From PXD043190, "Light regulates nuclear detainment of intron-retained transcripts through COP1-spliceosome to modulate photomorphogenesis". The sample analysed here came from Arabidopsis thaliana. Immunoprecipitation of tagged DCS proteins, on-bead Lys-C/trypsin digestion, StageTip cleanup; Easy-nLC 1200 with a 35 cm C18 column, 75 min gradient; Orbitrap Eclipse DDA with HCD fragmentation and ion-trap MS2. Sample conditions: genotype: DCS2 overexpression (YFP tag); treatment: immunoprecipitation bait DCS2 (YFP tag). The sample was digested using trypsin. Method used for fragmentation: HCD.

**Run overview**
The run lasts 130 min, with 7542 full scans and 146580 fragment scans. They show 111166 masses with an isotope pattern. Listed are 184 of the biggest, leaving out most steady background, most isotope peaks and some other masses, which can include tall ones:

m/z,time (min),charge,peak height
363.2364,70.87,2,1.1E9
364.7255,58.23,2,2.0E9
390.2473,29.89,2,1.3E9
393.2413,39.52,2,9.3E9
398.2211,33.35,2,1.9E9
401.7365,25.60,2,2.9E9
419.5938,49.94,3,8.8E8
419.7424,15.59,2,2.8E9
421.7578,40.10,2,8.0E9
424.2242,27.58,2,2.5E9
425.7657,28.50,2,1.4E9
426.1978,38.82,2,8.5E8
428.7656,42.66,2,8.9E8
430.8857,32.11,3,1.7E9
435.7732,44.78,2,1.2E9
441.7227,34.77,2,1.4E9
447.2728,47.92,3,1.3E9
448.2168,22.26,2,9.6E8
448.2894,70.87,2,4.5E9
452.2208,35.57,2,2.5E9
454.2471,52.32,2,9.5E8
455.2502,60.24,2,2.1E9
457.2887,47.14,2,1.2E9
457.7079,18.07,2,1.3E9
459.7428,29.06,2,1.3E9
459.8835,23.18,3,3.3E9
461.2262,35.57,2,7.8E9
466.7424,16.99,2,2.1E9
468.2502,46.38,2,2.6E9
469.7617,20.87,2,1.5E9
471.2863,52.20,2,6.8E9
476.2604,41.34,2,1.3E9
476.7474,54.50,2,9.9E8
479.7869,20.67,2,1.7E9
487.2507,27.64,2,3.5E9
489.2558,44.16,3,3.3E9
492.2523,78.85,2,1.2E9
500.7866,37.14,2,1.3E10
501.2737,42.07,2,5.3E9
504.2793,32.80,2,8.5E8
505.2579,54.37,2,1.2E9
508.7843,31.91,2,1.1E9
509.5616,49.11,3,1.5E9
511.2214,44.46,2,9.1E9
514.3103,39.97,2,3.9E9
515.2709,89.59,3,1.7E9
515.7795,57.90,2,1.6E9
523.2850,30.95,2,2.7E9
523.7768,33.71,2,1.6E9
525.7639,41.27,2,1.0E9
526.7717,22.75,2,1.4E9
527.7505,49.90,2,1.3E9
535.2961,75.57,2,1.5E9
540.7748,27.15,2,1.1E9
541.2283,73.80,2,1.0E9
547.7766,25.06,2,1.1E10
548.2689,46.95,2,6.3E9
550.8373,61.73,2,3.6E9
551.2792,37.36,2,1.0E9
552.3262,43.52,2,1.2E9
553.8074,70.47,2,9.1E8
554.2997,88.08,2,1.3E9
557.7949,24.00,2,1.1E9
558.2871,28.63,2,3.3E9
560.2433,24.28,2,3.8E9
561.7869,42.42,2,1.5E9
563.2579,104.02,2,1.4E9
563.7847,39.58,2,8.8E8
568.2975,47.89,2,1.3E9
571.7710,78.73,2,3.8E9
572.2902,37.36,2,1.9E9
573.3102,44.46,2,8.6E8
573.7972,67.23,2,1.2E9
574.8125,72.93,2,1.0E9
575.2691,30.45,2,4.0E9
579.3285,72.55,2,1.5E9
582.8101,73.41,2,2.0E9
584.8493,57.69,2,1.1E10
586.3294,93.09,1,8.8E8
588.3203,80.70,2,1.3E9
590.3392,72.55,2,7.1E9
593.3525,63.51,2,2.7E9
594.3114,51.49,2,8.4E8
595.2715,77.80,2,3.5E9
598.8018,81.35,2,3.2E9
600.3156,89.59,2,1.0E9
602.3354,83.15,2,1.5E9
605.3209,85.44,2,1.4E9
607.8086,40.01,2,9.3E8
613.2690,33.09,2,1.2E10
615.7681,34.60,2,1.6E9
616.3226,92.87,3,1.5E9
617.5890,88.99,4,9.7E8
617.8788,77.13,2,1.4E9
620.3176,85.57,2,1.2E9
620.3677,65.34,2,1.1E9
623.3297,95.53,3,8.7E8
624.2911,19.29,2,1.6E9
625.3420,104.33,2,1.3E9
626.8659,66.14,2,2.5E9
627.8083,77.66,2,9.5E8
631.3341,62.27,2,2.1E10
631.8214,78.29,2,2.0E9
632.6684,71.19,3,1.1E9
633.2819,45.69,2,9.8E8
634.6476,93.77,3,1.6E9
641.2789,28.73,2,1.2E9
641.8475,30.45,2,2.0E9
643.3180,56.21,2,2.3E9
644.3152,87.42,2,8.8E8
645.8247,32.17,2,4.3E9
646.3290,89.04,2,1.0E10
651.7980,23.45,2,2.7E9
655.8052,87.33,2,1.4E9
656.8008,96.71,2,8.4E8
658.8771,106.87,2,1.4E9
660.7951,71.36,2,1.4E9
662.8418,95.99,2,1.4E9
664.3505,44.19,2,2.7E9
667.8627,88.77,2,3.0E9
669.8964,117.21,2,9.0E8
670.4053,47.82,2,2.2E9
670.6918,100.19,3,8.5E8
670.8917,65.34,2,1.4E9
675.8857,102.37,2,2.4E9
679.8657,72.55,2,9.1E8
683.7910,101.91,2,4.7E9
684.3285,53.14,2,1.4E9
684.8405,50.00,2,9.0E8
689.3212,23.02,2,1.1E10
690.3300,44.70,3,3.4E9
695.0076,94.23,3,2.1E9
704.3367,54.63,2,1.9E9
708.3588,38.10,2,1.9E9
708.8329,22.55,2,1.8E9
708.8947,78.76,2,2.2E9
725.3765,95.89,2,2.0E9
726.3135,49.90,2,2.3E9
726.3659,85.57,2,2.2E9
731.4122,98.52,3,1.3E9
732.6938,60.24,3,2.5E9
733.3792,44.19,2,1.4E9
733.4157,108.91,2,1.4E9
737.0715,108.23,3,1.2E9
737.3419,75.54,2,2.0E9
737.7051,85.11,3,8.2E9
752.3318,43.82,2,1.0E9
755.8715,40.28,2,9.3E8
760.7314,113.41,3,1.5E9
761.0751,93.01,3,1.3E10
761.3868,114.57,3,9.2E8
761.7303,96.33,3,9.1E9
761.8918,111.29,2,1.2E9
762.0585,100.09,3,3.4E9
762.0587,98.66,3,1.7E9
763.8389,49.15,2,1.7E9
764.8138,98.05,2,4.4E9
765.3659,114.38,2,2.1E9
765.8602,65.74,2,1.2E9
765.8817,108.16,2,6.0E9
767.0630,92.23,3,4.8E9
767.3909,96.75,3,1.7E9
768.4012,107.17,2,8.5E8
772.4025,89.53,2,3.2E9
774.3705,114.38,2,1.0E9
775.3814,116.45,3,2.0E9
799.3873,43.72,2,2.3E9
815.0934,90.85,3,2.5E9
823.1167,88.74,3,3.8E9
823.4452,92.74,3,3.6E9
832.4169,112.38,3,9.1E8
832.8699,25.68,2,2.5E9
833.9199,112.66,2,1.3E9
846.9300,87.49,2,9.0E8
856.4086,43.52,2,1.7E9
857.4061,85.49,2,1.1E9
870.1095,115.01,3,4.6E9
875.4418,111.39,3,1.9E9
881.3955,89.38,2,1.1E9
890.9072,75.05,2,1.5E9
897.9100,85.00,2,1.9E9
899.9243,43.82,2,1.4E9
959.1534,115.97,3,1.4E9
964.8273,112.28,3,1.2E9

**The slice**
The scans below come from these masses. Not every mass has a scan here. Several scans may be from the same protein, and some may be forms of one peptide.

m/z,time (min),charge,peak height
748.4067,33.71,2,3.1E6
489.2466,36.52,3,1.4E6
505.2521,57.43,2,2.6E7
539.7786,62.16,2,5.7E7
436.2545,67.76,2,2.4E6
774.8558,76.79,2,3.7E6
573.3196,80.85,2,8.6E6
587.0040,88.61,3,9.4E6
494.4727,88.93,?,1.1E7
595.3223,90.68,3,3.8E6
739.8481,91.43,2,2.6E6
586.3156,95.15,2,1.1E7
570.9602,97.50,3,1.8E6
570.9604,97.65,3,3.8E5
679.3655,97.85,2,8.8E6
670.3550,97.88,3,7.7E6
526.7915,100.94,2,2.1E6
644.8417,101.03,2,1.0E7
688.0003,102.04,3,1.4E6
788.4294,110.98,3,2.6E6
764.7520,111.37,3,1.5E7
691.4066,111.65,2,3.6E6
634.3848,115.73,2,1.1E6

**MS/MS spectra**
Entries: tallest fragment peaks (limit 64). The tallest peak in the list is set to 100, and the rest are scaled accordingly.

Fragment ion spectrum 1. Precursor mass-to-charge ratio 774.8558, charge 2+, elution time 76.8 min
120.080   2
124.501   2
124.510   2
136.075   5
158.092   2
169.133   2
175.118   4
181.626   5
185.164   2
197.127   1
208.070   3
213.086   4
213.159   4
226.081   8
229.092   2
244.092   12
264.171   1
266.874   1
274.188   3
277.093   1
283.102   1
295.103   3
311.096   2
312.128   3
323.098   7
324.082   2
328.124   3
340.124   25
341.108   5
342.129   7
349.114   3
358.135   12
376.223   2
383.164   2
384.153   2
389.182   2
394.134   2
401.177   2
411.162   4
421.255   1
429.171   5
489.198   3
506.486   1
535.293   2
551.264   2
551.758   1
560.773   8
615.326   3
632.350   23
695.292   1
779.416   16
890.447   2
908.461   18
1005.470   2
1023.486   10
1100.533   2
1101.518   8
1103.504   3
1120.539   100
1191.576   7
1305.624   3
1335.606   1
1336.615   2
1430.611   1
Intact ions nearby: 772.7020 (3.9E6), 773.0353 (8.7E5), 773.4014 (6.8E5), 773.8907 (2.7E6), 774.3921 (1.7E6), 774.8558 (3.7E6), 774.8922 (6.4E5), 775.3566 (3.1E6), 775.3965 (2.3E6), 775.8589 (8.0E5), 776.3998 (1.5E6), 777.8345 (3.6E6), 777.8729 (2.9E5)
Ions assigned:
- y1 +R, 175.118
- y2 +V, 274.188
- y3 +F, 421.255
- y4 +N, 535.293
- y5 +P, 632.350
- y6 +F, 779.416
- y7 +E, 908.461
- y8 +D, 1023.486
- y9 +P, 1120.539
- y9++, 560.773
- y10 +A, 1191.576
- y11 +N, 1305.624
- b2 +EN, 244.092
- b3 +N, 358.135
- b4 +A, 429.171
- y1-NH3, 158.092
- y5-NH3, 615.326
- y7-H2O, 890.447
- y8-H2O, 1005.470
- y9-NH3, 1103.504
- b2-H2O, 226.081
- b3-H2O, 340.124
- b3-NH3, 341.108
- b4-H2O, 411.162
- a4, 401.177
- int PD, 213.086
- int NN, 229.092
- int PDE, 342.129
- int PDEF, 489.198
- Imm-F, 120.080
Candidates:
#1 ENNAPDEFPNFVR (0.99)
Source protein: Peptidyl-prolyl cis-trans isomerase FKBP20-2, chloroplastic (FKBP20-2, Q0WRJ7)

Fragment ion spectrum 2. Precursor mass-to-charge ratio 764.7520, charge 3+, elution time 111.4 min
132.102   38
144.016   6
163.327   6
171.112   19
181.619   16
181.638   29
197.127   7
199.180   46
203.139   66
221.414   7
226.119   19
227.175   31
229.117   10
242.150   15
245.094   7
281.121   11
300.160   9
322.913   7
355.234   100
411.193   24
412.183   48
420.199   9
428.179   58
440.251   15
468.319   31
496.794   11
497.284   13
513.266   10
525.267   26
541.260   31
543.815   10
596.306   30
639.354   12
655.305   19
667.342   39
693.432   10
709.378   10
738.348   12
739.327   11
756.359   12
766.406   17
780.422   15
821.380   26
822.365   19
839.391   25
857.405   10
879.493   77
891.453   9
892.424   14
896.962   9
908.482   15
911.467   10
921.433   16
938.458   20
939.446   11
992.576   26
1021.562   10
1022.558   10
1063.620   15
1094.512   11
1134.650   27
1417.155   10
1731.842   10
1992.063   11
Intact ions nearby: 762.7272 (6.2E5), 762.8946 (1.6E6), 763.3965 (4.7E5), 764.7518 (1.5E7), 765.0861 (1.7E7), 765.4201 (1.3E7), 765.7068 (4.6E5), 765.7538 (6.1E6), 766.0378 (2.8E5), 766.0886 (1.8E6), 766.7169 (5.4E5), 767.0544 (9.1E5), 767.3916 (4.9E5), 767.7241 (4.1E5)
Ions assigned:
- y1 +L, 132.102
- y2 +A, 203.139
- b2 +II, 227.175
- b3 +Q, 355.234
- b4 +L, 468.319
- b6 +PQ, 693.432
- b8 +GE, 879.493
- b9 +L, 992.576
- b10 +A, 1063.620
- b11 +A, 1134.650
- a2, 199.180
- int PQGE, 412.183
- int PTND, 428.179
- int PQGEL, 525.267
- int PTNDI, 541.260
- int PQGELA, 596.306
- int PTNDIN, 655.305
Candidates:
#1 IIQLPQGELAAPTNDINTTVAL (0.90)
Source protein: ATP synthase subunit a, chloroplastic (atpI, P56758)

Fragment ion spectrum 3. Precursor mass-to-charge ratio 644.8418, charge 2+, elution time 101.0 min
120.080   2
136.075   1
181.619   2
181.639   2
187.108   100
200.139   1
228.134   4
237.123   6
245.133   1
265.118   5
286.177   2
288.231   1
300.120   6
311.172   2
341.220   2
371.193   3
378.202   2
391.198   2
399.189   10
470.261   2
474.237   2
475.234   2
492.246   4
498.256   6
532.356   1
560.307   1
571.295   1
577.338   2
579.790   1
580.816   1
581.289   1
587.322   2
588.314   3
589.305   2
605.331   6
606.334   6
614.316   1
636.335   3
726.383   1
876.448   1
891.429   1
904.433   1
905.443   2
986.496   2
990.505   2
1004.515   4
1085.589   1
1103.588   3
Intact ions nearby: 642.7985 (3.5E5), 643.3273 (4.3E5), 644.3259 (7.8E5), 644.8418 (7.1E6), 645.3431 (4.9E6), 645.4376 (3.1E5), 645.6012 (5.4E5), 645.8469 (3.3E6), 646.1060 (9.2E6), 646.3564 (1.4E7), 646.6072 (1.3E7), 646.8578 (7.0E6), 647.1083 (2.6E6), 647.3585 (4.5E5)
Ions assigned:
- y2 +PA, 187.108
- y3 +V, 286.177
- b2 +TY, 265.118
- b3 +L, 378.202
- b4 +N, 492.246
- b5 +L, 605.331
- b8 +PSD, 904.433
- b4-H2O, 474.237
- b5-H2O, 587.322
- b9-NH3, 986.496
- a2, 237.123
- a5, 577.338
- a8, 876.448
- prec-NH3++, 636.335
- int LN-CO, 200.139
- int LN, 228.134
- int PSD, 300.120
- int LNL, 341.220
- int YLN, 391.198
- int PSDV, 399.189
- int PSDVV, 498.256
- Imm-Y, 136.075
Candidates:
#1 TYLNLPSDVVPA (0.99)
Source protein: Small ribosomal subunit protein eS10x (RPS10C, Q9LTF2) (or a close relative)

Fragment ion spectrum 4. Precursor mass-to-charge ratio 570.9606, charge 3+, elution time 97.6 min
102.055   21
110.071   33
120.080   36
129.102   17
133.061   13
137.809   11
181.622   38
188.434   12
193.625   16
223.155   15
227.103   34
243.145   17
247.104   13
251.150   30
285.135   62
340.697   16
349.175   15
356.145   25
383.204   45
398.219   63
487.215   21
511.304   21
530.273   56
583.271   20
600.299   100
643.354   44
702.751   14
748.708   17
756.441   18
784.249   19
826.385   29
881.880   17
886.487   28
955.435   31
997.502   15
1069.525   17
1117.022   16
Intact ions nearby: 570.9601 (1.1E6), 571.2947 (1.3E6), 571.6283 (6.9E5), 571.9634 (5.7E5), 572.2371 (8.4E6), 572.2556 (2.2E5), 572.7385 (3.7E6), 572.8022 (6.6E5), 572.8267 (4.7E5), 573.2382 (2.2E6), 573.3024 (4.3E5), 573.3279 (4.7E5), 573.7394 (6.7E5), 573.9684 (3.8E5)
Ions assigned:
- y1 +N, 133.061
- y3 +HI, 383.204
- y4 +F, 530.273
- y5 +I, 643.354
- y6 +L, 756.441
- b2 +NK, 243.145
- b4 +ED, 487.215
- b5 +L, 600.299
- b8 +PEE, 955.435
- y8-NH3, 997.502
- b5-NH3, 583.271
- int HI-CO, 223.155
- int PE, 227.103
- int HI, 251.150
- int FH, 285.135
- int PEE, 356.145
- int IFH, 398.219
- int LIFH, 511.304
- Imm-E, 102.055
- Imm-H, 110.071
- Imm-F, 120.080
Candidates:
#1 NKEDLPEELIFHIN (0.99)
Source protein: Glutamate decarboxylase 1 (GAD1, Q42521)

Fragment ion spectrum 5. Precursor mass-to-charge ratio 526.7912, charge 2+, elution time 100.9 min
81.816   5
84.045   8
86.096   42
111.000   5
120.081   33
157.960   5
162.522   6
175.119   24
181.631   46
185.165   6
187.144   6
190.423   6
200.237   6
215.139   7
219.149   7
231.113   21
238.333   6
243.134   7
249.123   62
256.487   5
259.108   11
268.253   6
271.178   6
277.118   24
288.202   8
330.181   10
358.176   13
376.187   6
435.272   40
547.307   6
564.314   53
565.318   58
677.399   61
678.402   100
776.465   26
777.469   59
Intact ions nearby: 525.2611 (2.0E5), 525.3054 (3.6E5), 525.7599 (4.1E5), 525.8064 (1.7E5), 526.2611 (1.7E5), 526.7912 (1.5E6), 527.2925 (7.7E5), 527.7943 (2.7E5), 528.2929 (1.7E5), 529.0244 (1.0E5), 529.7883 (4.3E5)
Ions assigned:
- y1 +R, 175.119
- y2 +I, 288.202
- y3 +F, 435.272
- y4 +E, 564.314
- y5 +L, 677.399
- y6 +V, 776.465
- b2 +EF, 277.118
- b3 +V, 376.187
- y2-NH3, 271.178
- b2-H2O, 259.108
- b3-H2O, 358.176
- a2, 249.123
- int LE-CO, 215.139
- int LE, 243.134
- Imm-E-H2O, 84.045
- Imm-L/I, 86.096
- Imm-F, 120.081
Candidates:
#1 EFVLEFIR (0.99)
Source protein: ATP synthase subunit a, chloroplastic (atpI, P56758)

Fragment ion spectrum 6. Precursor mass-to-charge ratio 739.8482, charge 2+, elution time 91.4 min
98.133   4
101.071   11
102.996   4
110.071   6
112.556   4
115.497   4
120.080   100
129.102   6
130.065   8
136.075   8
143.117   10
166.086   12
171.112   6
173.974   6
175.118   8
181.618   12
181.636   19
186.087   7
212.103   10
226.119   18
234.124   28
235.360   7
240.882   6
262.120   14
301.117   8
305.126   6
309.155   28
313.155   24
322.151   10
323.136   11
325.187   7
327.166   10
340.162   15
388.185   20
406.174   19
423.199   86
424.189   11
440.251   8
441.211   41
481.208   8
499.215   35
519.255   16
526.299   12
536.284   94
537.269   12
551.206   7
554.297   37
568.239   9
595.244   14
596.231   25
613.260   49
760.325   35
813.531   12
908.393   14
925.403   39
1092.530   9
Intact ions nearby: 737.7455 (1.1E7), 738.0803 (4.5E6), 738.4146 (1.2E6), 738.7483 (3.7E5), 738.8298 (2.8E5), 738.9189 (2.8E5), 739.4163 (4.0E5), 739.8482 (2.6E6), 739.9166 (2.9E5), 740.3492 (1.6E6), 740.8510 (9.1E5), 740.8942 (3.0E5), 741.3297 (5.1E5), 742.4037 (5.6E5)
Ions assigned:
- y1 +F, 166.086
- y2 +F, 313.155
- y8, 925.403
- b2 +NP, 212.103
- b3 +Q, 340.162
- b4 +T, 441.211
- b5 +I, 554.297
- y5-NH3, 595.244
- y8-NH3, 908.393
- b3-H2O, 322.151
- b3-NH3, 323.136
- b4-H2O, 423.199
- b4-NH3, 424.189
- b5-H2O, 536.284
- b5-NH3, 537.269
- a5, 526.299
- int GQ, 186.087
- int PQ, 226.119
- int NF-CO, 234.124
- int NF, 262.120
- int DGQ, 301.117
- int PQT-H2O, 309.155
- int PQT, 327.166
- int PQTI, 440.251
- int PTDGQ, 499.215
- int PTDGQN, 613.260
- Imm-Q, 101.071
- Imm-F, 120.080
Candidates:
#1 NPQTIPTDGQNFF (0.99)
Source protein: ATP synthase subunit a, chloroplastic (atpI, P56758)

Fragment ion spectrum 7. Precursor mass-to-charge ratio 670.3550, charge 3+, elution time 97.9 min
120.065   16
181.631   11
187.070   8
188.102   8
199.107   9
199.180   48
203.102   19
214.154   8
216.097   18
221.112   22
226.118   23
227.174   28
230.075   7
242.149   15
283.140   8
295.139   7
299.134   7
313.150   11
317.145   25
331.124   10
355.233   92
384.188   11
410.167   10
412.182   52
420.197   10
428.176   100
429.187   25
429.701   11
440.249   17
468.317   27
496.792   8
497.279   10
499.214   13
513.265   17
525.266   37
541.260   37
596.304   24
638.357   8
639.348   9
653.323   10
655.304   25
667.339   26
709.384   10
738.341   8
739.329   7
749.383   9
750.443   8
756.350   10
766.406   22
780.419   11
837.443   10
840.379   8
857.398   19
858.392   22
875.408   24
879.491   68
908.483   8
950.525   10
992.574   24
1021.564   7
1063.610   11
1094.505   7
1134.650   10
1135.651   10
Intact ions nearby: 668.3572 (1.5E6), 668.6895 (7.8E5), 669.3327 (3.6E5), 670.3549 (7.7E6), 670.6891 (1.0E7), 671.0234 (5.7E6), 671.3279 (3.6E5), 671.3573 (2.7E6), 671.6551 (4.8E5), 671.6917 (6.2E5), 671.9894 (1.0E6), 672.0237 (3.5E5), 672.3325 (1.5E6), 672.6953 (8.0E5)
Relative to scan 2, the neutral mass is about 283.19 Da lighter. Shared peaks include that scan's b2, b3, b4, b8, b9, b10 and b11.
Ions assigned:
- y1 +T, 120.065
- y2 +T, 221.112
- y8, 875.408
- b2 +II, 227.174
- b3 +Q, 355.233
- b4 +L, 468.317
- b7 +PQG, 750.443
- b8 +E, 879.491
- b9 +L, 992.574
- b10 +A, 1063.610
- b11 +A, 1134.650
- y2-H2O, 203.102
- y3-H2O, 317.145
- y8-H2O, 857.398
- a2, 199.180
- int PQG, 283.140
- int PTN-H2O, 295.139
- int PTN, 313.150
- int TND, 331.124
- int APTN, 384.188
- int PQGE, 412.182
- int PTND, 428.176
- int PQGEL, 525.266
- int PTNDI, 541.260
- int PQGELA, 596.304
- int PTNDIN, 655.304
- b11 13C, 1135.651
Candidates:
#1 IIQLPQGELAAPTNDINTT (0.99)
Source protein: ATP synthase subunit a, chloroplastic (atpI, P56758)

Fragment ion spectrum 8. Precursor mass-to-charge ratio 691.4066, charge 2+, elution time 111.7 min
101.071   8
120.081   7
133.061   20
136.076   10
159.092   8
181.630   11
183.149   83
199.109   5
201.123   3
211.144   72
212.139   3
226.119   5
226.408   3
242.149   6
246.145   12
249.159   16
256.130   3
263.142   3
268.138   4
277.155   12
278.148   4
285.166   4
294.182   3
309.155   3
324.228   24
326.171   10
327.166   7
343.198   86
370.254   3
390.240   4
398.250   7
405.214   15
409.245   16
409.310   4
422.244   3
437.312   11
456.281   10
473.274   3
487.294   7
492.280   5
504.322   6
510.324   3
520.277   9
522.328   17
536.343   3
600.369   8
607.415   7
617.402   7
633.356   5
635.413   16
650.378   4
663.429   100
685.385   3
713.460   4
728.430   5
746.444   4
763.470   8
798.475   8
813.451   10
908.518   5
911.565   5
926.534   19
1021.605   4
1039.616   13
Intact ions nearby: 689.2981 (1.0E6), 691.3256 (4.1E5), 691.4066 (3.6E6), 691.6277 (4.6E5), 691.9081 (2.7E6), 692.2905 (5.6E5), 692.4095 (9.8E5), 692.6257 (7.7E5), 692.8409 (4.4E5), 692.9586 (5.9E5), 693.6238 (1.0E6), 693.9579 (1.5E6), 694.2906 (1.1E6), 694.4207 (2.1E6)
Ions assigned:
- y1 +N, 133.061
- y2 +I, 246.145
- y3 +P, 343.198
- y4 +L, 456.281
- b2 +YI, 277.155
- b3 +Q, 405.214
- b7, 813.451
- b8 +L, 926.534
- b9 +L, 1039.616
- y3-NH3, 326.171
- b8-H2O, 908.518
- b9-H2O, 1021.605
- a2, 249.159
- int QPT-H2O, 309.155
- int PIL, 324.228
- int QPT, 327.166
- int PTPI, 409.245
- int PILL, 437.312
- int PTPIL, 522.328
- int PTPILL, 635.413
- Imm-Q, 101.071
- Imm-Y, 136.076
Candidates:
#1 YIQPTPILLPIN (0.99)
Source protein: ATP synthase subunit a, chloroplastic (atpI, P56758)

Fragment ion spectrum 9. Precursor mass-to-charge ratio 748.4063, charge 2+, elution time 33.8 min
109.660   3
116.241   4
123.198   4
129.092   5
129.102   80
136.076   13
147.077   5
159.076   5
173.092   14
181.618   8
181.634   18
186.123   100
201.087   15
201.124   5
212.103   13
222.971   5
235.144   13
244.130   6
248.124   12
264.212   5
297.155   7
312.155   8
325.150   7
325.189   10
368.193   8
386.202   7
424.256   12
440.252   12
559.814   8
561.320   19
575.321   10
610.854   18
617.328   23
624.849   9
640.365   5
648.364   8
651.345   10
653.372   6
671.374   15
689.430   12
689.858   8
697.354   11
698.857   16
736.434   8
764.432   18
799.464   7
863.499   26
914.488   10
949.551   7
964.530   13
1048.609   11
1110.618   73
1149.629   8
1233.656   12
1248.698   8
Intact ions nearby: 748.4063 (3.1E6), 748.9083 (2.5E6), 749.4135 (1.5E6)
Ions assigned:
- y2 +GA, 147.077
- y3 +T, 248.124
- y7, 671.374
- y8 +K, 799.464
- y9 +D, 914.488
- y11 +PV, 1110.618
- y13++ +GK, 648.364
- b2 +AE, 201.087
- b4 +GK, 386.202
- b7 +PVD, 697.354
- b11, 1149.629
- b11++, 575.321
- b12 +V, 1248.698
- b12++, 624.849
- y7-H2O, 653.372
- y12-H2O++, 610.854
- b4-H2O, 368.193
- a2, 173.092
- int PVD, 312.155
- int PNI, 325.189
- int PNIV, 424.256
- int KPVD, 440.252
- int PVDKPN, 651.345
Candidates:
#1 AEGKPVDKPNIVTGA (0.99)
Source protein: Glutamate decarboxylase 1 (GAD1, Q42521)

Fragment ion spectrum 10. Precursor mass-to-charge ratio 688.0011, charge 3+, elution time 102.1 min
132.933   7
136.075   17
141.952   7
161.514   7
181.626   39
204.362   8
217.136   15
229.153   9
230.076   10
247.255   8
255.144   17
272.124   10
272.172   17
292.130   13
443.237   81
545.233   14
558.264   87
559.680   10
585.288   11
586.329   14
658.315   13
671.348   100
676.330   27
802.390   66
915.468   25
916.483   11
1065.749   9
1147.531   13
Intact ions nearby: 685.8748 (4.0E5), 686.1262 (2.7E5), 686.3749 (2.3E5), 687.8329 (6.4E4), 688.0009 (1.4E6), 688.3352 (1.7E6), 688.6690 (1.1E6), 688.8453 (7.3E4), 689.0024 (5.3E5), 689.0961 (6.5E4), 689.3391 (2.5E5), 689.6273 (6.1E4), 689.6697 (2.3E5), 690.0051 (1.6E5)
Ions assigned:
- y2 +PR, 272.172
- y4 +GN, 443.237
- y5 +D, 558.264
- y6 +L, 671.348
- y7 +M, 802.390
- y8 +L, 915.468
- b3 +EAA, 272.124
- b6 +YQI, 676.330
- b10, 1147.531
- y2-NH3, 255.144
- b5-H2O, 545.233
- b6-H2O, 658.315
- int ND, 230.076
- int YQ, 292.130
- Imm-Y, 136.075
Candidates:
#1 EAAYQIINDELMLDGNPR (0.90)
Source protein: Glutamate decarboxylase 1 (GAD1, Q42521) (or a close relative)

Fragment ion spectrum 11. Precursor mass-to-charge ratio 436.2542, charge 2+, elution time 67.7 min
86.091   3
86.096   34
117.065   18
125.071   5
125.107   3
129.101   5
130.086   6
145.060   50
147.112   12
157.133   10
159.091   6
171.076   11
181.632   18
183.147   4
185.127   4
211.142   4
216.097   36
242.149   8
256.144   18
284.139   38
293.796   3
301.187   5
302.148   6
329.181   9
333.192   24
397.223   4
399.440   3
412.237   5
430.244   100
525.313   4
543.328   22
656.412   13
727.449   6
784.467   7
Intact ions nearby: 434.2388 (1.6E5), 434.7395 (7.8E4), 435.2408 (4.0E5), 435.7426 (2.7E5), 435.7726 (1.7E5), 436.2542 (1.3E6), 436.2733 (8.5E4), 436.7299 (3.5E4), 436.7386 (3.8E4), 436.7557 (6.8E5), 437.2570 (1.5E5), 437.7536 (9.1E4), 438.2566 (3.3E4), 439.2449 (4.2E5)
Ions assigned:
- y1 +K, 147.112
- y2 +W, 333.192
- y3 +P, 430.244
- y4 +L, 543.328
- y5 +L, 656.412
- y6 +A, 727.449
- y7 +G, 784.467
- b2 +SG, 145.060
- b3 +A, 216.097
- b4 +L, 329.181
- y1-H2O, 129.101
- y1-NH3, 130.086
- y3-H2O, 412.237
- y4-H2O, 525.313
- a2, 117.065
- a4, 301.187
- int AL-CO, 157.133
- int LP-CO, 183.147
- int AL, 185.127
- int LP, 211.142
- int GAL, 242.149
- int PW-CO, 256.144
- int PW, 284.139
- int LPW, 397.223
- Imm-L/I, 86.096
- Imm-W, 159.091
Candidates:
#1 SGALLPWK (0.99)
Source protein: ATP synthase subunit a, chloroplastic (atpI, P56758)

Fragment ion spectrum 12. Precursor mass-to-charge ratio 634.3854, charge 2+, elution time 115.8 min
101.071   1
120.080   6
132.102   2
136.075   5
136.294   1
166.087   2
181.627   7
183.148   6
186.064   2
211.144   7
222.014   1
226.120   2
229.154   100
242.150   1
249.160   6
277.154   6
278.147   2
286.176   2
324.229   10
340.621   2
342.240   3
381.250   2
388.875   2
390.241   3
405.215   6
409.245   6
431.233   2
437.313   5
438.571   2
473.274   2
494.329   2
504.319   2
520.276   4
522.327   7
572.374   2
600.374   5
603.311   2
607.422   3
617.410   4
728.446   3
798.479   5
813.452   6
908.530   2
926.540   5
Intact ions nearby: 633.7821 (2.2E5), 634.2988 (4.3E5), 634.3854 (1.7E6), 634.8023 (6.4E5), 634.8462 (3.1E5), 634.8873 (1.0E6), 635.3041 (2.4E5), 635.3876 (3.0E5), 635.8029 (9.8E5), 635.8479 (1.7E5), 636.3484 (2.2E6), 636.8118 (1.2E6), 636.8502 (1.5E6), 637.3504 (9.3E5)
Relative to scan 8, the neutral mass is about 114.04 Da lighter. The peaks in common include scan 8's b2, b3, b7 and b8. Shifted by that mass: that scan's y2 to 132.102 (y1 here), y3 to 229.154 (y2 here), y4 to 342.240 (y3 here).
Ions assigned:
- y1 +I, 132.102
- y2 +P, 229.154
- y3 +L, 342.240
- b2 +YI, 277.154
- b3 +Q, 405.215
- b5 +PT, 603.311
- b7 +PI, 813.452
- b8 +L, 926.540
- y2-H2O, 211.144
- y3-H2O, 324.229
- y4-H2O, 437.313
- b8-H2O, 908.530
- a2, 249.160
- int QP, 226.120
- int IQ, 242.150
- int PTPI, 409.245
- int PTPIL, 522.327
- Imm-Q, 101.071
- Imm-Y, 136.075
Candidates:
#1 YIQPTPILLPI (0.99)
Source protein: ATP synthase subunit a, chloroplastic (atpI, P56758)

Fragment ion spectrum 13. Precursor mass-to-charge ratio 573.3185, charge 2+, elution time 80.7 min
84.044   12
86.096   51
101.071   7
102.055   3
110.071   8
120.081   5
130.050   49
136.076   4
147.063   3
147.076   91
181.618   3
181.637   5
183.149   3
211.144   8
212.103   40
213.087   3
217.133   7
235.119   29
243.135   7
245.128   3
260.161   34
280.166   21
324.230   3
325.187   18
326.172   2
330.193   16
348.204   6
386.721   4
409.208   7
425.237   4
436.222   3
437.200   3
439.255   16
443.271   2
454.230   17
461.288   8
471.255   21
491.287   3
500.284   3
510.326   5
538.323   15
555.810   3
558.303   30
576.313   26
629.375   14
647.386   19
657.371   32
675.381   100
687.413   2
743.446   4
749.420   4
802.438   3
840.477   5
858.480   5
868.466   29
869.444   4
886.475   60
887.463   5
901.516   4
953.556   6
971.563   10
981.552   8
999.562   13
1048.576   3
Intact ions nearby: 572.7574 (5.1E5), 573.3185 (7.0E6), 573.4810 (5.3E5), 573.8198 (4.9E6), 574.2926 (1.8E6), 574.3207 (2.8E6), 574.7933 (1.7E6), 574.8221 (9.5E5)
Ions assigned:
- y1 +Q, 147.076
- y2 +L, 260.161
- y4 +PN, 471.255
- b2 +HP, 235.119
- b3 +L, 348.204
- b4 +I, 461.288
- b5 +D, 576.313
- b6 +V, 675.381
- b7++ +P, 386.721
- b8 +N, 886.475
- b9 +L, 999.562
- b9++, 500.284
- y1-NH3, 130.050
- y2-NH3, 243.135
- y4-NH3, 454.230
- b3-H2O, 330.193
- b4-H2O, 443.271
- b5-H2O, 558.303
- b6-H2O, 657.371
- b8-H2O, 868.466
- b8-NH3, 869.444
- b9-H2O, 981.552
- a6, 647.386
- a8, 858.480
- a9, 971.563
- int PL-CO, 183.149
- int PL, 211.144
- int PN, 212.103
- int PLI, 324.230
- int PNL, 325.187
- int IDVP, 425.237
- int PLID, 439.255
- int PLIDV, 538.323
- Imm-Q-NH3, 84.044
- Imm-L/I, 86.096
- Imm-Q, 101.071
- Imm-H, 110.071
Candidates:
#1 HPLIDVPNLQ (0.99)
Source protein: Small ribosomal subunit protein eS10x (RPS10C, Q9LTF2) (or a close relative)

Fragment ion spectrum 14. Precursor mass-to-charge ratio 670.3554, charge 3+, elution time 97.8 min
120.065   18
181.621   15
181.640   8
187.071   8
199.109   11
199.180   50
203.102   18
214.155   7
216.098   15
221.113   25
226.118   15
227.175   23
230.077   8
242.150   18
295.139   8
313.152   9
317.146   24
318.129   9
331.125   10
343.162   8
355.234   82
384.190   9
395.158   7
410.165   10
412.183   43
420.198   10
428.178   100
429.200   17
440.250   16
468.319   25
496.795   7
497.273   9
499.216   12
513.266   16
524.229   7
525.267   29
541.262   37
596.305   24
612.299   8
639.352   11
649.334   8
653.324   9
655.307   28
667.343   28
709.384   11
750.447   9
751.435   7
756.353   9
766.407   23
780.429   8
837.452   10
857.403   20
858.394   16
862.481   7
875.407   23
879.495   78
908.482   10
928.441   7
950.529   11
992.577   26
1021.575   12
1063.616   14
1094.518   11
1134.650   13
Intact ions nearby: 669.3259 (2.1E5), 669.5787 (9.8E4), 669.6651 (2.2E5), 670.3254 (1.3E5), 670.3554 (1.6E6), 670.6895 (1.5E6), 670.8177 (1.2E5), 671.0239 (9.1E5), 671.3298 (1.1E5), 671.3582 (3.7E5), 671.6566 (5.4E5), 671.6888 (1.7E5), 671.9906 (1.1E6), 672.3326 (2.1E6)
Same precursor as scan 7 and at about the same time. The peaks in common include that scan's b7, b8, b9, b10, b11, y1, y2 and y8.
Ions assigned:
- y1 +T, 120.065
- y2 +T, 221.113
- y8, 875.407
- b2 +II, 227.175
- b3 +Q, 355.234
- b4 +L, 468.319
- b7 +PQG, 750.447
- b8 +E, 879.495
- b9 +L, 992.577
- b10 +A, 1063.616
- b11 +A, 1134.650
- y2-H2O, 203.102
- y3-H2O, 317.146
- y3-NH3, 318.129
- y8-H2O, 857.403
- y9-H2O, 928.441
- a2, 199.180
- int GE, 187.071
- int PT, 199.109
- int IQ-CO, 214.155
- int TN, 216.098
- int PQ, 226.118
- int ND, 230.077
- int IQ, 242.150
- int PTN-H2O, 295.139
- int PTN, 313.152
- int TND, 331.125
- int NDI, 343.162
- int APTN, 384.190
- int PQGE, 412.183
- int PTND, 428.178
- int PQGEL, 525.267
- int PTNDI, 541.262
- int PQGELA, 596.305
- int PTNDIN, 655.307
Candidates:
#1 IIQLPQGELAAPTNDINTT (0.99)
Source protein: ATP synthase subunit a, chloroplastic (atpI, P56758)

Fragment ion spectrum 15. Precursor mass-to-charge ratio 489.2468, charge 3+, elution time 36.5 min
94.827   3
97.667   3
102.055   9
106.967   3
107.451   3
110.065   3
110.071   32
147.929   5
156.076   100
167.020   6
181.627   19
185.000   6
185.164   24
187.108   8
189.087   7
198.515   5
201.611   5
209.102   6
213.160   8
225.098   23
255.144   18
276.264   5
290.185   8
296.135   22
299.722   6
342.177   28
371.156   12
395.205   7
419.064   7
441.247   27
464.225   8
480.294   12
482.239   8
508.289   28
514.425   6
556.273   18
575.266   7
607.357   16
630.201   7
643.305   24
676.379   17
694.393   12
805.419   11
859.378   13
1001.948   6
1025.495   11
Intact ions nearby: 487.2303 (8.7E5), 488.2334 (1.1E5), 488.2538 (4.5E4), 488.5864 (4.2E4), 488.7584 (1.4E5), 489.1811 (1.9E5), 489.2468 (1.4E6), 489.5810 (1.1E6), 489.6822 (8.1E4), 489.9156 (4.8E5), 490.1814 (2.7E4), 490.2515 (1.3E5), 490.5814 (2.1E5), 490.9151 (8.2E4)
Ions assigned:
- y1 +H, 156.076
- y2 +V, 255.144
- y3 +S, 342.177
- y4 +V, 441.247
- y5 +D, 556.273
- y6 +S, 643.305
- y8 +SE, 859.378
- b2 +VL, 213.160
- b5 +SHA, 508.289
- b6 +V, 607.357
- b7 +S, 694.393
- b10 +ESD, 1025.495
- b7-H2O, 676.379
- b8-H2O, 805.419
- a2, 185.164
- a5, 480.294
- int VS, 187.108
- int HA, 209.102
- int SH, 225.098
- int SHA, 296.135
- int SHAV, 395.205
- Imm-E, 102.055
- Imm-H, 110.071
Candidates:
#1 VLSHAVSESDVSVH (0.99)
Source protein: Glutamate decarboxylase 1 (GAD1, Q42521)

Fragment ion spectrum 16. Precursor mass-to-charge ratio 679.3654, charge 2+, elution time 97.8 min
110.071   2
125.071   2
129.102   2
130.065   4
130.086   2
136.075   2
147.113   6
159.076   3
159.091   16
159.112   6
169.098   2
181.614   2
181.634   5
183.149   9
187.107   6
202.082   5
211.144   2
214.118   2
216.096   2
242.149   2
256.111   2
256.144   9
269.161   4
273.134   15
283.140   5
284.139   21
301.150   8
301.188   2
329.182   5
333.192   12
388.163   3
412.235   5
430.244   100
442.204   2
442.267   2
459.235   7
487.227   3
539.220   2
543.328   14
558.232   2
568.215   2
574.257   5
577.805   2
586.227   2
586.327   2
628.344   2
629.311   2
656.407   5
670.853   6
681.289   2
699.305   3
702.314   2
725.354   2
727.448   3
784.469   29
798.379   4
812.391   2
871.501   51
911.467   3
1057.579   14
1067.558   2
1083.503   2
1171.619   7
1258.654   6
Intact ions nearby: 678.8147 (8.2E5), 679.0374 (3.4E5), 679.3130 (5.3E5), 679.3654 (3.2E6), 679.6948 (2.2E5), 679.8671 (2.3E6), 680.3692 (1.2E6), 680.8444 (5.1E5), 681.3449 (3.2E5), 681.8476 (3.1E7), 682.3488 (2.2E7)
Against scan 11, this peptide measures about 486.22 Da heavier. Shared peaks include that scan's y1, y2, y3, y4, y5, y6 and y7. Moved by the same mass: scan 11's b3 to 702.314 (b7 here).
Ions assigned:
- y1 +K, 147.113
- y2 +W, 333.192
- y3 +P, 430.244
- y4 +L, 543.328
- y5 +L, 656.407
- y6 +A, 727.448
- y7 +G, 784.469
- y8 +S, 871.501
- y9 +W, 1057.579
- y10 +N, 1171.619
- y11 +S, 1258.654
- b2 +VS, 187.107
- b3 +N, 301.150
- b4 +W, 487.227
- b5 +S, 574.257
- b7 +GA, 702.314
- y1-H2O, 129.102
- y1-NH3, 130.086
- y3-H2O, 412.235
- y10-NH3++, 577.805
- b2-H2O, 169.098
- b3-H2O, 283.140
- b8-NH3, 798.379
- b9-NH3, 911.467
- a2, 159.112
- a4, 459.235
- prec-NH3++, 670.853
- int LP-CO, 183.149
- int SN, 202.082
- int LP, 211.144
- int SGA, 216.096
- int GAL, 242.149
- int PW-CO, 256.144
- int PW, 284.139
- int SGAL, 329.182
- int SNW, 388.163
- Imm-W, 159.091
Candidates:
#1 VSNWSGALLPWK (0.99)
Source protein: ATP synthase subunit a, chloroplastic (atpI, P56758)

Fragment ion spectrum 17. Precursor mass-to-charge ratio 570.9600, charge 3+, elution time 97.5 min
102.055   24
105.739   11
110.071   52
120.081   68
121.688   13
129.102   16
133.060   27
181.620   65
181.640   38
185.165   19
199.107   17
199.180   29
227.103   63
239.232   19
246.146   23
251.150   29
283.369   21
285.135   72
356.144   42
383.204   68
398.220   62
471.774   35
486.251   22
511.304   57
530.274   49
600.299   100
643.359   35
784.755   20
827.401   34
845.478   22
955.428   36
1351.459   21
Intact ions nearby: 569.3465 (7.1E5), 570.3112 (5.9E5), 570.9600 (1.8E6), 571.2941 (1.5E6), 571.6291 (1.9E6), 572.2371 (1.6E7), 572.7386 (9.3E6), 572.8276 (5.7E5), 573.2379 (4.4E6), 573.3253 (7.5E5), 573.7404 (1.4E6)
Same precursor as scan 4 and at about the same time. The peaks in common include scan 4's b5, b8, y1, y3, y4 and y5.
Ions assigned:
- y1 +N, 133.060
- y2 +I, 246.146
- y3 +H, 383.204
- y4 +F, 530.274
- y5 +I, 643.359
- b5, 600.299
- b8 +PEE, 955.428
- int PEE, 356.144
- int IFH, 398.220
- int LIFH, 511.304
- Imm-E, 102.055
- Imm-H, 110.071
- Imm-F, 120.081
Candidates:
#1 NKEDLPEELIFHIN (0.99)
Source protein: Glutamate decarboxylase 1 (GAD1, Q42521)

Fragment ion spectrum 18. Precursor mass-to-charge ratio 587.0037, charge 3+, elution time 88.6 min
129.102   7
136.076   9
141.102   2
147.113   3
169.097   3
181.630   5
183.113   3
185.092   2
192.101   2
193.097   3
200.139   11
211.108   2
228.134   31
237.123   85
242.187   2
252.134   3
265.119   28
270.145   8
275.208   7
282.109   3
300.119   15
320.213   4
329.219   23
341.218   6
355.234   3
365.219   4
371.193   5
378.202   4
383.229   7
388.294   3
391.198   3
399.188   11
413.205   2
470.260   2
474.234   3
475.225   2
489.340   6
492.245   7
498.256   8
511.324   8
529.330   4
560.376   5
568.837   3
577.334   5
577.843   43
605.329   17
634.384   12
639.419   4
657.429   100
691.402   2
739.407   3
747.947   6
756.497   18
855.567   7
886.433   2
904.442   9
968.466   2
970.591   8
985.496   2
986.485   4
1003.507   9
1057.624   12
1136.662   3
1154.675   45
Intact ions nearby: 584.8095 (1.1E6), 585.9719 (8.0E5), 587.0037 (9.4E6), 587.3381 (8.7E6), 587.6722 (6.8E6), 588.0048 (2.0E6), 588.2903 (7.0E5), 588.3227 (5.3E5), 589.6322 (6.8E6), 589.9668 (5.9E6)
Against scan 3, this peptide measures about 470.32 Da heavier. The peaks in common include scan 3's b2, b3, b4, b5 and b8. Shifted by that mass: that scan's y2 to 657.429 (y6 here), y3 to 756.497 (y7 here).
Ions assigned:
- y1 +K, 147.113
- y2 +K, 275.208
- y3 +L, 388.294
- y4 +T, 489.340
- y5 +A, 560.376
- y6 +P, 657.429
- y6++, 329.219
- y7 +V, 756.497
- y8 +V, 855.567
- y9 +D, 970.591
- y10 +S, 1057.624
- y11 +P, 1154.675
- y11++, 577.843
- y12++ +L, 634.384
- y13++ +N, 691.402
- y14++ +L, 747.947
- b2 +TY, 265.119
- b3 +L, 378.202
- b4 +N, 492.245
- b5 +L, 605.329
- b8 +PSD, 904.442
- b9 +V, 1003.507
- y1-H2O, 129.102
- y6-H2O, 639.419
- y6-H2O++, 320.213
- y11-H2O, 1136.662
- y11-H2O++, 568.837
- b4-H2O, 474.234
- b8-H2O, 886.433
- b9-H2O, 985.496
- b9-NH3, 986.485
- a2, 237.123
- a5, 577.334
- int PA-CO, 141.102
- int PA, 169.097
- int PS, 185.092
- int LN-CO, 200.139
- int LN, 228.134
- int LK, 242.187
- int PAT-H2O, 252.134
- int PAT, 270.145
- int PSD-H2O, 282.109
- int PSD, 300.119
- int LNL, 341.218
- int PATL, 383.229
- int YLN, 391.198
- int PSDV, 399.188
- int LPSD, 413.205
- int PSDVV, 498.256
- int PATLK, 511.324
- Imm-Y, 136.076
Candidates:
#1 TYLNLPSDVVPATLKK (0.99)
Source protein: Small ribosomal subunit protein eS10x (RPS10C, Q9LTF2) (or a close relative)

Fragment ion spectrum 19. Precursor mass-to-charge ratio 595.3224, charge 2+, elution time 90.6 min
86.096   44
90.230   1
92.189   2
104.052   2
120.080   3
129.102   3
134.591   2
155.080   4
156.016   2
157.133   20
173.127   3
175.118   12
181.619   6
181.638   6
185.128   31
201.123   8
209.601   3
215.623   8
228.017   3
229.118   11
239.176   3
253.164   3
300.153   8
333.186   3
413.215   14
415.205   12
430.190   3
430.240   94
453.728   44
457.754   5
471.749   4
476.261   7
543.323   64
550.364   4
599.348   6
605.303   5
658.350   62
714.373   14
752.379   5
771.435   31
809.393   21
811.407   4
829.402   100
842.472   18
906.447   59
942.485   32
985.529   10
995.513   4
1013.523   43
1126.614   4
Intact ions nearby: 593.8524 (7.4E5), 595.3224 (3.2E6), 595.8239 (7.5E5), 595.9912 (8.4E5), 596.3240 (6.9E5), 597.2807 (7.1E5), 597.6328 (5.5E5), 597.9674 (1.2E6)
Ions assigned:
- y1 +R, 175.118
- y4 +MGI, 476.261
- y5 +E, 605.303
- y6 +F, 752.379
- y7 +G, 809.393
- y8 +P, 906.447
- y8++, 453.728
- b2 +AL, 185.128
- b7, 714.373
- a2, 157.133
- Imm-L/I, 86.096
- Imm-M, 104.052
- Imm-F, 120.080
Candidates:
#1 ALVPGFEMGIR (0.99)
Source protein: Peptidyl-prolyl cis-trans isomerase FKBP20-2, chloroplastic (FKBP20-2, Q0WRJ7)

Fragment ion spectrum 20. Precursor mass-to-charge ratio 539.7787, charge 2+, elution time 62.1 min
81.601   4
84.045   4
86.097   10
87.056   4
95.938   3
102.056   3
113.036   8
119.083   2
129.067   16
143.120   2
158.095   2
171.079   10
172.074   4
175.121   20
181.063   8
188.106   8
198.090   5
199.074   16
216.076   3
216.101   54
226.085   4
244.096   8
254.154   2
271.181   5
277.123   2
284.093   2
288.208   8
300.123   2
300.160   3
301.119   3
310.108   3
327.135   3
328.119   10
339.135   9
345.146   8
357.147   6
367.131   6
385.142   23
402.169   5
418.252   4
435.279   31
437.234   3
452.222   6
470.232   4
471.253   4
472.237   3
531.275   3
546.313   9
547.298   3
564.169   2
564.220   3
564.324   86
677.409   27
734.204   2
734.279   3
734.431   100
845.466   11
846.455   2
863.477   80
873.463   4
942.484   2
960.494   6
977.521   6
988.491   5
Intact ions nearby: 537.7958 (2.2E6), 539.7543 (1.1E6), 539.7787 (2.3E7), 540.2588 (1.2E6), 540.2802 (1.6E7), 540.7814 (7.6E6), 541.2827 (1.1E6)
Ions assigned:
- y1 +R, 175.121
- y2 +L, 288.208
- y3 +F, 435.279
- y4 +E, 564.324
- y5 +I, 677.409
- y6 +G, 734.431
- y7 +E, 863.477
- y8 +N, 977.521
- b2 +TN, 216.101
- b3 +E, 345.146
- b4 +G, 402.169
- y1-NH3, 158.095
- y2-NH3, 271.181
- y3-NH3, 418.252
- y4-H2O, 546.313
- y4-NH3, 547.298
- y7-H2O, 845.466
- y7-NH3, 846.455
- y8-NH3, 960.494
- b2-H2O, 198.090
- b2-NH3, 199.074
- b3-H2O, 327.135
- b3-NH3, 328.119
- b4-NH3, 385.142
- a2, 188.106
- prec-NH3++, 531.275
- int NE-H2O, 226.085
- int NE, 244.096
- int EF, 277.123
- int EGI, 300.160
- int NEG, 301.119
- Imm-E-H2O, 84.045
- Imm-L/I, 86.097
- Imm-N, 87.056
- Imm-E, 102.056
Candidates:
#1 TNEGIEFLR (0.99)
Source protein: Small ribosomal subunit protein eS10x (RPS10C, Q9LTF2) (or a close relative)

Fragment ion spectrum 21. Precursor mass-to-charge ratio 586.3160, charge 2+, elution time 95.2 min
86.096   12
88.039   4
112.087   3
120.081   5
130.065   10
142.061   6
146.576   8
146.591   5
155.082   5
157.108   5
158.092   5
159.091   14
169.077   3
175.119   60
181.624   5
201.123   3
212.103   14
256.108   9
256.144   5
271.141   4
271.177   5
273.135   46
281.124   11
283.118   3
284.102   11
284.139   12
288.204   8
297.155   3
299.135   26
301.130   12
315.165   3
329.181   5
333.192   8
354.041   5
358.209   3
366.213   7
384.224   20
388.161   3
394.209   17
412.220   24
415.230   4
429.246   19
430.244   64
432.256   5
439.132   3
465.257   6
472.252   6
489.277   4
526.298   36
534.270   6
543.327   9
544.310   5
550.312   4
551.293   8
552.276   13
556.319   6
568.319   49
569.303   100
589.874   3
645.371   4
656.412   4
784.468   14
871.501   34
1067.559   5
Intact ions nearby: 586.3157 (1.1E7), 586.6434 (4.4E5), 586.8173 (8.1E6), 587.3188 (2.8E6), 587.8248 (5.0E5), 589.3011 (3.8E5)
Against scan 16, the neutral mass is about 186.10 Da lighter. Shared peaks include that scan's y2, y3, y4, y5, y7 and y8. Shifted by that mass: scan 16's b4 to 301.130 (b2 here), b5 to 388.161 (b3 here).
Ions assigned:
- y2 +WK, 333.192
- y3 +P, 430.244
- y4 +L, 543.327
- y5 +L, 656.412
- y7 +GA, 784.468
- y8 +S, 871.501
- b2 +NW, 301.130
- b3 +S, 388.161
- y4-NH3, 526.298
- y7-NH3++, 384.224
- b2-H2O, 283.118
- b2-NH3, 284.102
- a2, 273.135
- int SGAL, 329.181
- Imm-L/I, 86.096
- Imm-W, 159.091
Candidates:
#1 NWSGALLPWK (0.99)
Source protein: ATP synthase subunit a, chloroplastic (atpI, P56758)

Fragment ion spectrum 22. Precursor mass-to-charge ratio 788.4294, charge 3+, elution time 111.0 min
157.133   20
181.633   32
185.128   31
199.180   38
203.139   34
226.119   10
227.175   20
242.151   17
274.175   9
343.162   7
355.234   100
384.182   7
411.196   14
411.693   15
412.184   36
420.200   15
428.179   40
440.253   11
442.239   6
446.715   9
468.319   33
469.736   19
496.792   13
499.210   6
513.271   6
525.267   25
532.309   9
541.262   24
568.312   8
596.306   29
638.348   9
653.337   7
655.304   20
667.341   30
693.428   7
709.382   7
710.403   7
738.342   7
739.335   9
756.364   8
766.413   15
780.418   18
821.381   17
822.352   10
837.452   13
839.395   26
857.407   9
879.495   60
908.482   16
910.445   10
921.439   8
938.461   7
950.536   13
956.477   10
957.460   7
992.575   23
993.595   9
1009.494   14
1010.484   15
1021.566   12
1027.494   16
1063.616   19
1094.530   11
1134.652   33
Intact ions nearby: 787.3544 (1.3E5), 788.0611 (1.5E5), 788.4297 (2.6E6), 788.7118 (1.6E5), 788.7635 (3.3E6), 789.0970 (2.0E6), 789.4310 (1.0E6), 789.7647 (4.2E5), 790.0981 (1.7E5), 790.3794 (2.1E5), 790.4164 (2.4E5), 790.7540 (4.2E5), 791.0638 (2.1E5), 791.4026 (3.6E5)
Compared with scan 2, the neutral mass is about 71.03 Da heavier. Shared peaks include that scan's b2, b3, b4, b6, b8, b9, b10 and b11. Shifted by that mass: scan 2's y1 to 203.139 (y2 here), y2 to 274.175 (y3 here).
Ions assigned:
- y2 +LA, 203.139
- y3 +A, 274.175
- b2 +II, 227.175
- b3 +Q, 355.234
- b4 +L, 468.319
- b6 +PQ, 693.428
- b8 +GE, 879.495
- b9 +L, 992.575
- b10 +A, 1063.616
- b11 +A, 1134.652
- y2-H2O, 185.128
- a2, 199.180
- int NDI, 343.162
- int PQGE, 412.184
- int PTND, 428.179
- int PQGEL, 525.267
- int PTNDI, 541.262
- int PQGELA, 596.306
- int PTNDIN, 655.304
Candidates:
#1 IIQLPQGELAAPTNDINTTVALA (0.90)
Source protein: ATP synthase subunit a, chloroplastic (atpI, P56758)

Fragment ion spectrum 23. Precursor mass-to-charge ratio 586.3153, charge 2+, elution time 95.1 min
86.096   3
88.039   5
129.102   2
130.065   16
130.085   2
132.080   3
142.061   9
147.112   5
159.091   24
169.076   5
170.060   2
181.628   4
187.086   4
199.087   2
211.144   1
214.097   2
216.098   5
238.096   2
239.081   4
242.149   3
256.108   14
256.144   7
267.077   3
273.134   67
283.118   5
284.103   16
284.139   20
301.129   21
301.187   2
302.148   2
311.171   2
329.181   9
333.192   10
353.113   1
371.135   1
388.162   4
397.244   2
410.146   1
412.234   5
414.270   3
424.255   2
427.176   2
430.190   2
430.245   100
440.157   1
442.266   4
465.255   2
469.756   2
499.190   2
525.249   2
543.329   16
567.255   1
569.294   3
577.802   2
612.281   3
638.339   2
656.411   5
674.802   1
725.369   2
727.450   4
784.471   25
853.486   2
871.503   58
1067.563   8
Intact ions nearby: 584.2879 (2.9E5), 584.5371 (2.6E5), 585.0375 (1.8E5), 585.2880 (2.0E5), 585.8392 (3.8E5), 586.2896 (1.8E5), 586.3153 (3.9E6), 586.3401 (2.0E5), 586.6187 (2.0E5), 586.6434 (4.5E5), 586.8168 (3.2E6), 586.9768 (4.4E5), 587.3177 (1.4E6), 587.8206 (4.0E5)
Same precursor as scan 21 and at about the same time. The peaks in common include that scan's b2, b3, y2, y3, y4, y5, y7 and y8.
Ions assigned:
- y1 +K, 147.112
- y2 +W, 333.192
- y3 +P, 430.245
- y4 +L, 543.329
- y5 +L, 656.411
- y6 +A, 727.450
- y7 +G, 784.471
- y8 +S, 871.503
- b2 +NW, 301.129
- b3 +S, 388.162
- y1-H2O, 129.102
- y1-NH3, 130.085
- y3-H2O, 412.234
- y8-H2O, 853.486
- b2-H2O, 283.118
- b2-NH3, 284.103
- b3-NH3, 371.135
- b4-H2O, 427.176
- b5-NH3, 499.190
- b6-NH3, 612.281
- a2, 273.134
- prec-NH3++, 577.802
- int LP, 211.144
- int SGA, 216.098
- int GAL, 242.149
- int PW-CO, 256.144
- int PW, 284.139
- int SGAL, 329.181
- Imm-L/I, 86.096
- Imm-W, 159.091
Candidates:
#1 NWSGALLPWK (0.99)
Source protein: ATP synthase subunit a, chloroplastic (atpI, P56758)

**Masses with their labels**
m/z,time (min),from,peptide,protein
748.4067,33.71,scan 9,AEGKPVDKPNIVTGA,GAD1
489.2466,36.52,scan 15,VLSHAVSESDVSVH,GAD1
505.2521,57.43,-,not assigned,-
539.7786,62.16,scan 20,TNEGIEFLR,RPS10C (or a close relative)
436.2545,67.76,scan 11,SGALLPWK,atpI
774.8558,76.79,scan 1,ENNAPDEFPNFVR,FKBP20-2
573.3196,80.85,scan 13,HPLIDVPNLQ,RPS10C (or a close relative)
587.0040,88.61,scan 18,TYLNLPSDVVPATLKK,RPS10C (or a close relative)
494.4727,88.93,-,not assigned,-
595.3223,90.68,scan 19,ALVPGFEMGIR,FKBP20-2
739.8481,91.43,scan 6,NPQTIPTDGQNFF,atpI
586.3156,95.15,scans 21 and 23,NWSGALLPWK,atpI
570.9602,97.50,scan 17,NKEDLPEELIFHIN,GAD1
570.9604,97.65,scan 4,NKEDLPEELIFHIN,GAD1
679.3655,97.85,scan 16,VSNWSGALLPWK,atpI
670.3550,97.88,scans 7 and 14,IIQLPQGELAAPTNDINTT,atpI
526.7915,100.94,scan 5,EFVLEFIR,atpI
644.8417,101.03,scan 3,TYLNLPSDVVPA,RPS10C (or a close relative)
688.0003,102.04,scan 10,EAAYQIINDELMLDGNPR,GAD1 (or a close relative)
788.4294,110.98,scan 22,IIQLPQGELAAPTNDINTTVALA,atpI
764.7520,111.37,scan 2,IIQLPQGELAAPTNDINTTVAL,atpI
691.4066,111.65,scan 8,YIQPTPILLPIN,atpI
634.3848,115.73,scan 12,YIQPTPILLPI,atpI

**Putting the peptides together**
- Scans 1 and 19: 2 peptides of Peptidyl-prolyl cis-trans isomerase FKBP20-2, chloroplastic (FKBP20-2, Q0WRJ7). These scans cover residues 90-102 and 173-183 of its 242 residues.
- Scans 2, 5, 6, 7, 8, 11, 12, 14, 16, 21, 22 and 23: 10 peptides of ATP synthase subunit a, chloroplastic (atpI, P56758). These scans cover residues 62-82, 109-143 and 166-177 of its 249 residues.
- Scans 3, 13, 18 and 20: 4 peptides of Small ribosomal subunit protein eS10x (RPS10C, Q9LTF2). These scans cover residues 32-41 and 69-93 of its 179 residues. Each could also come from a close relative.
- Scans 4, 9, 10, 15 and 17: 4 peptides of Glutamate decarboxylase 1 (GAD1, Q42521). These scans cover residues 2-15, 40-57, 147-161 and 292-305 of its 502 residues. 1 of the peptides could also come from a close relative.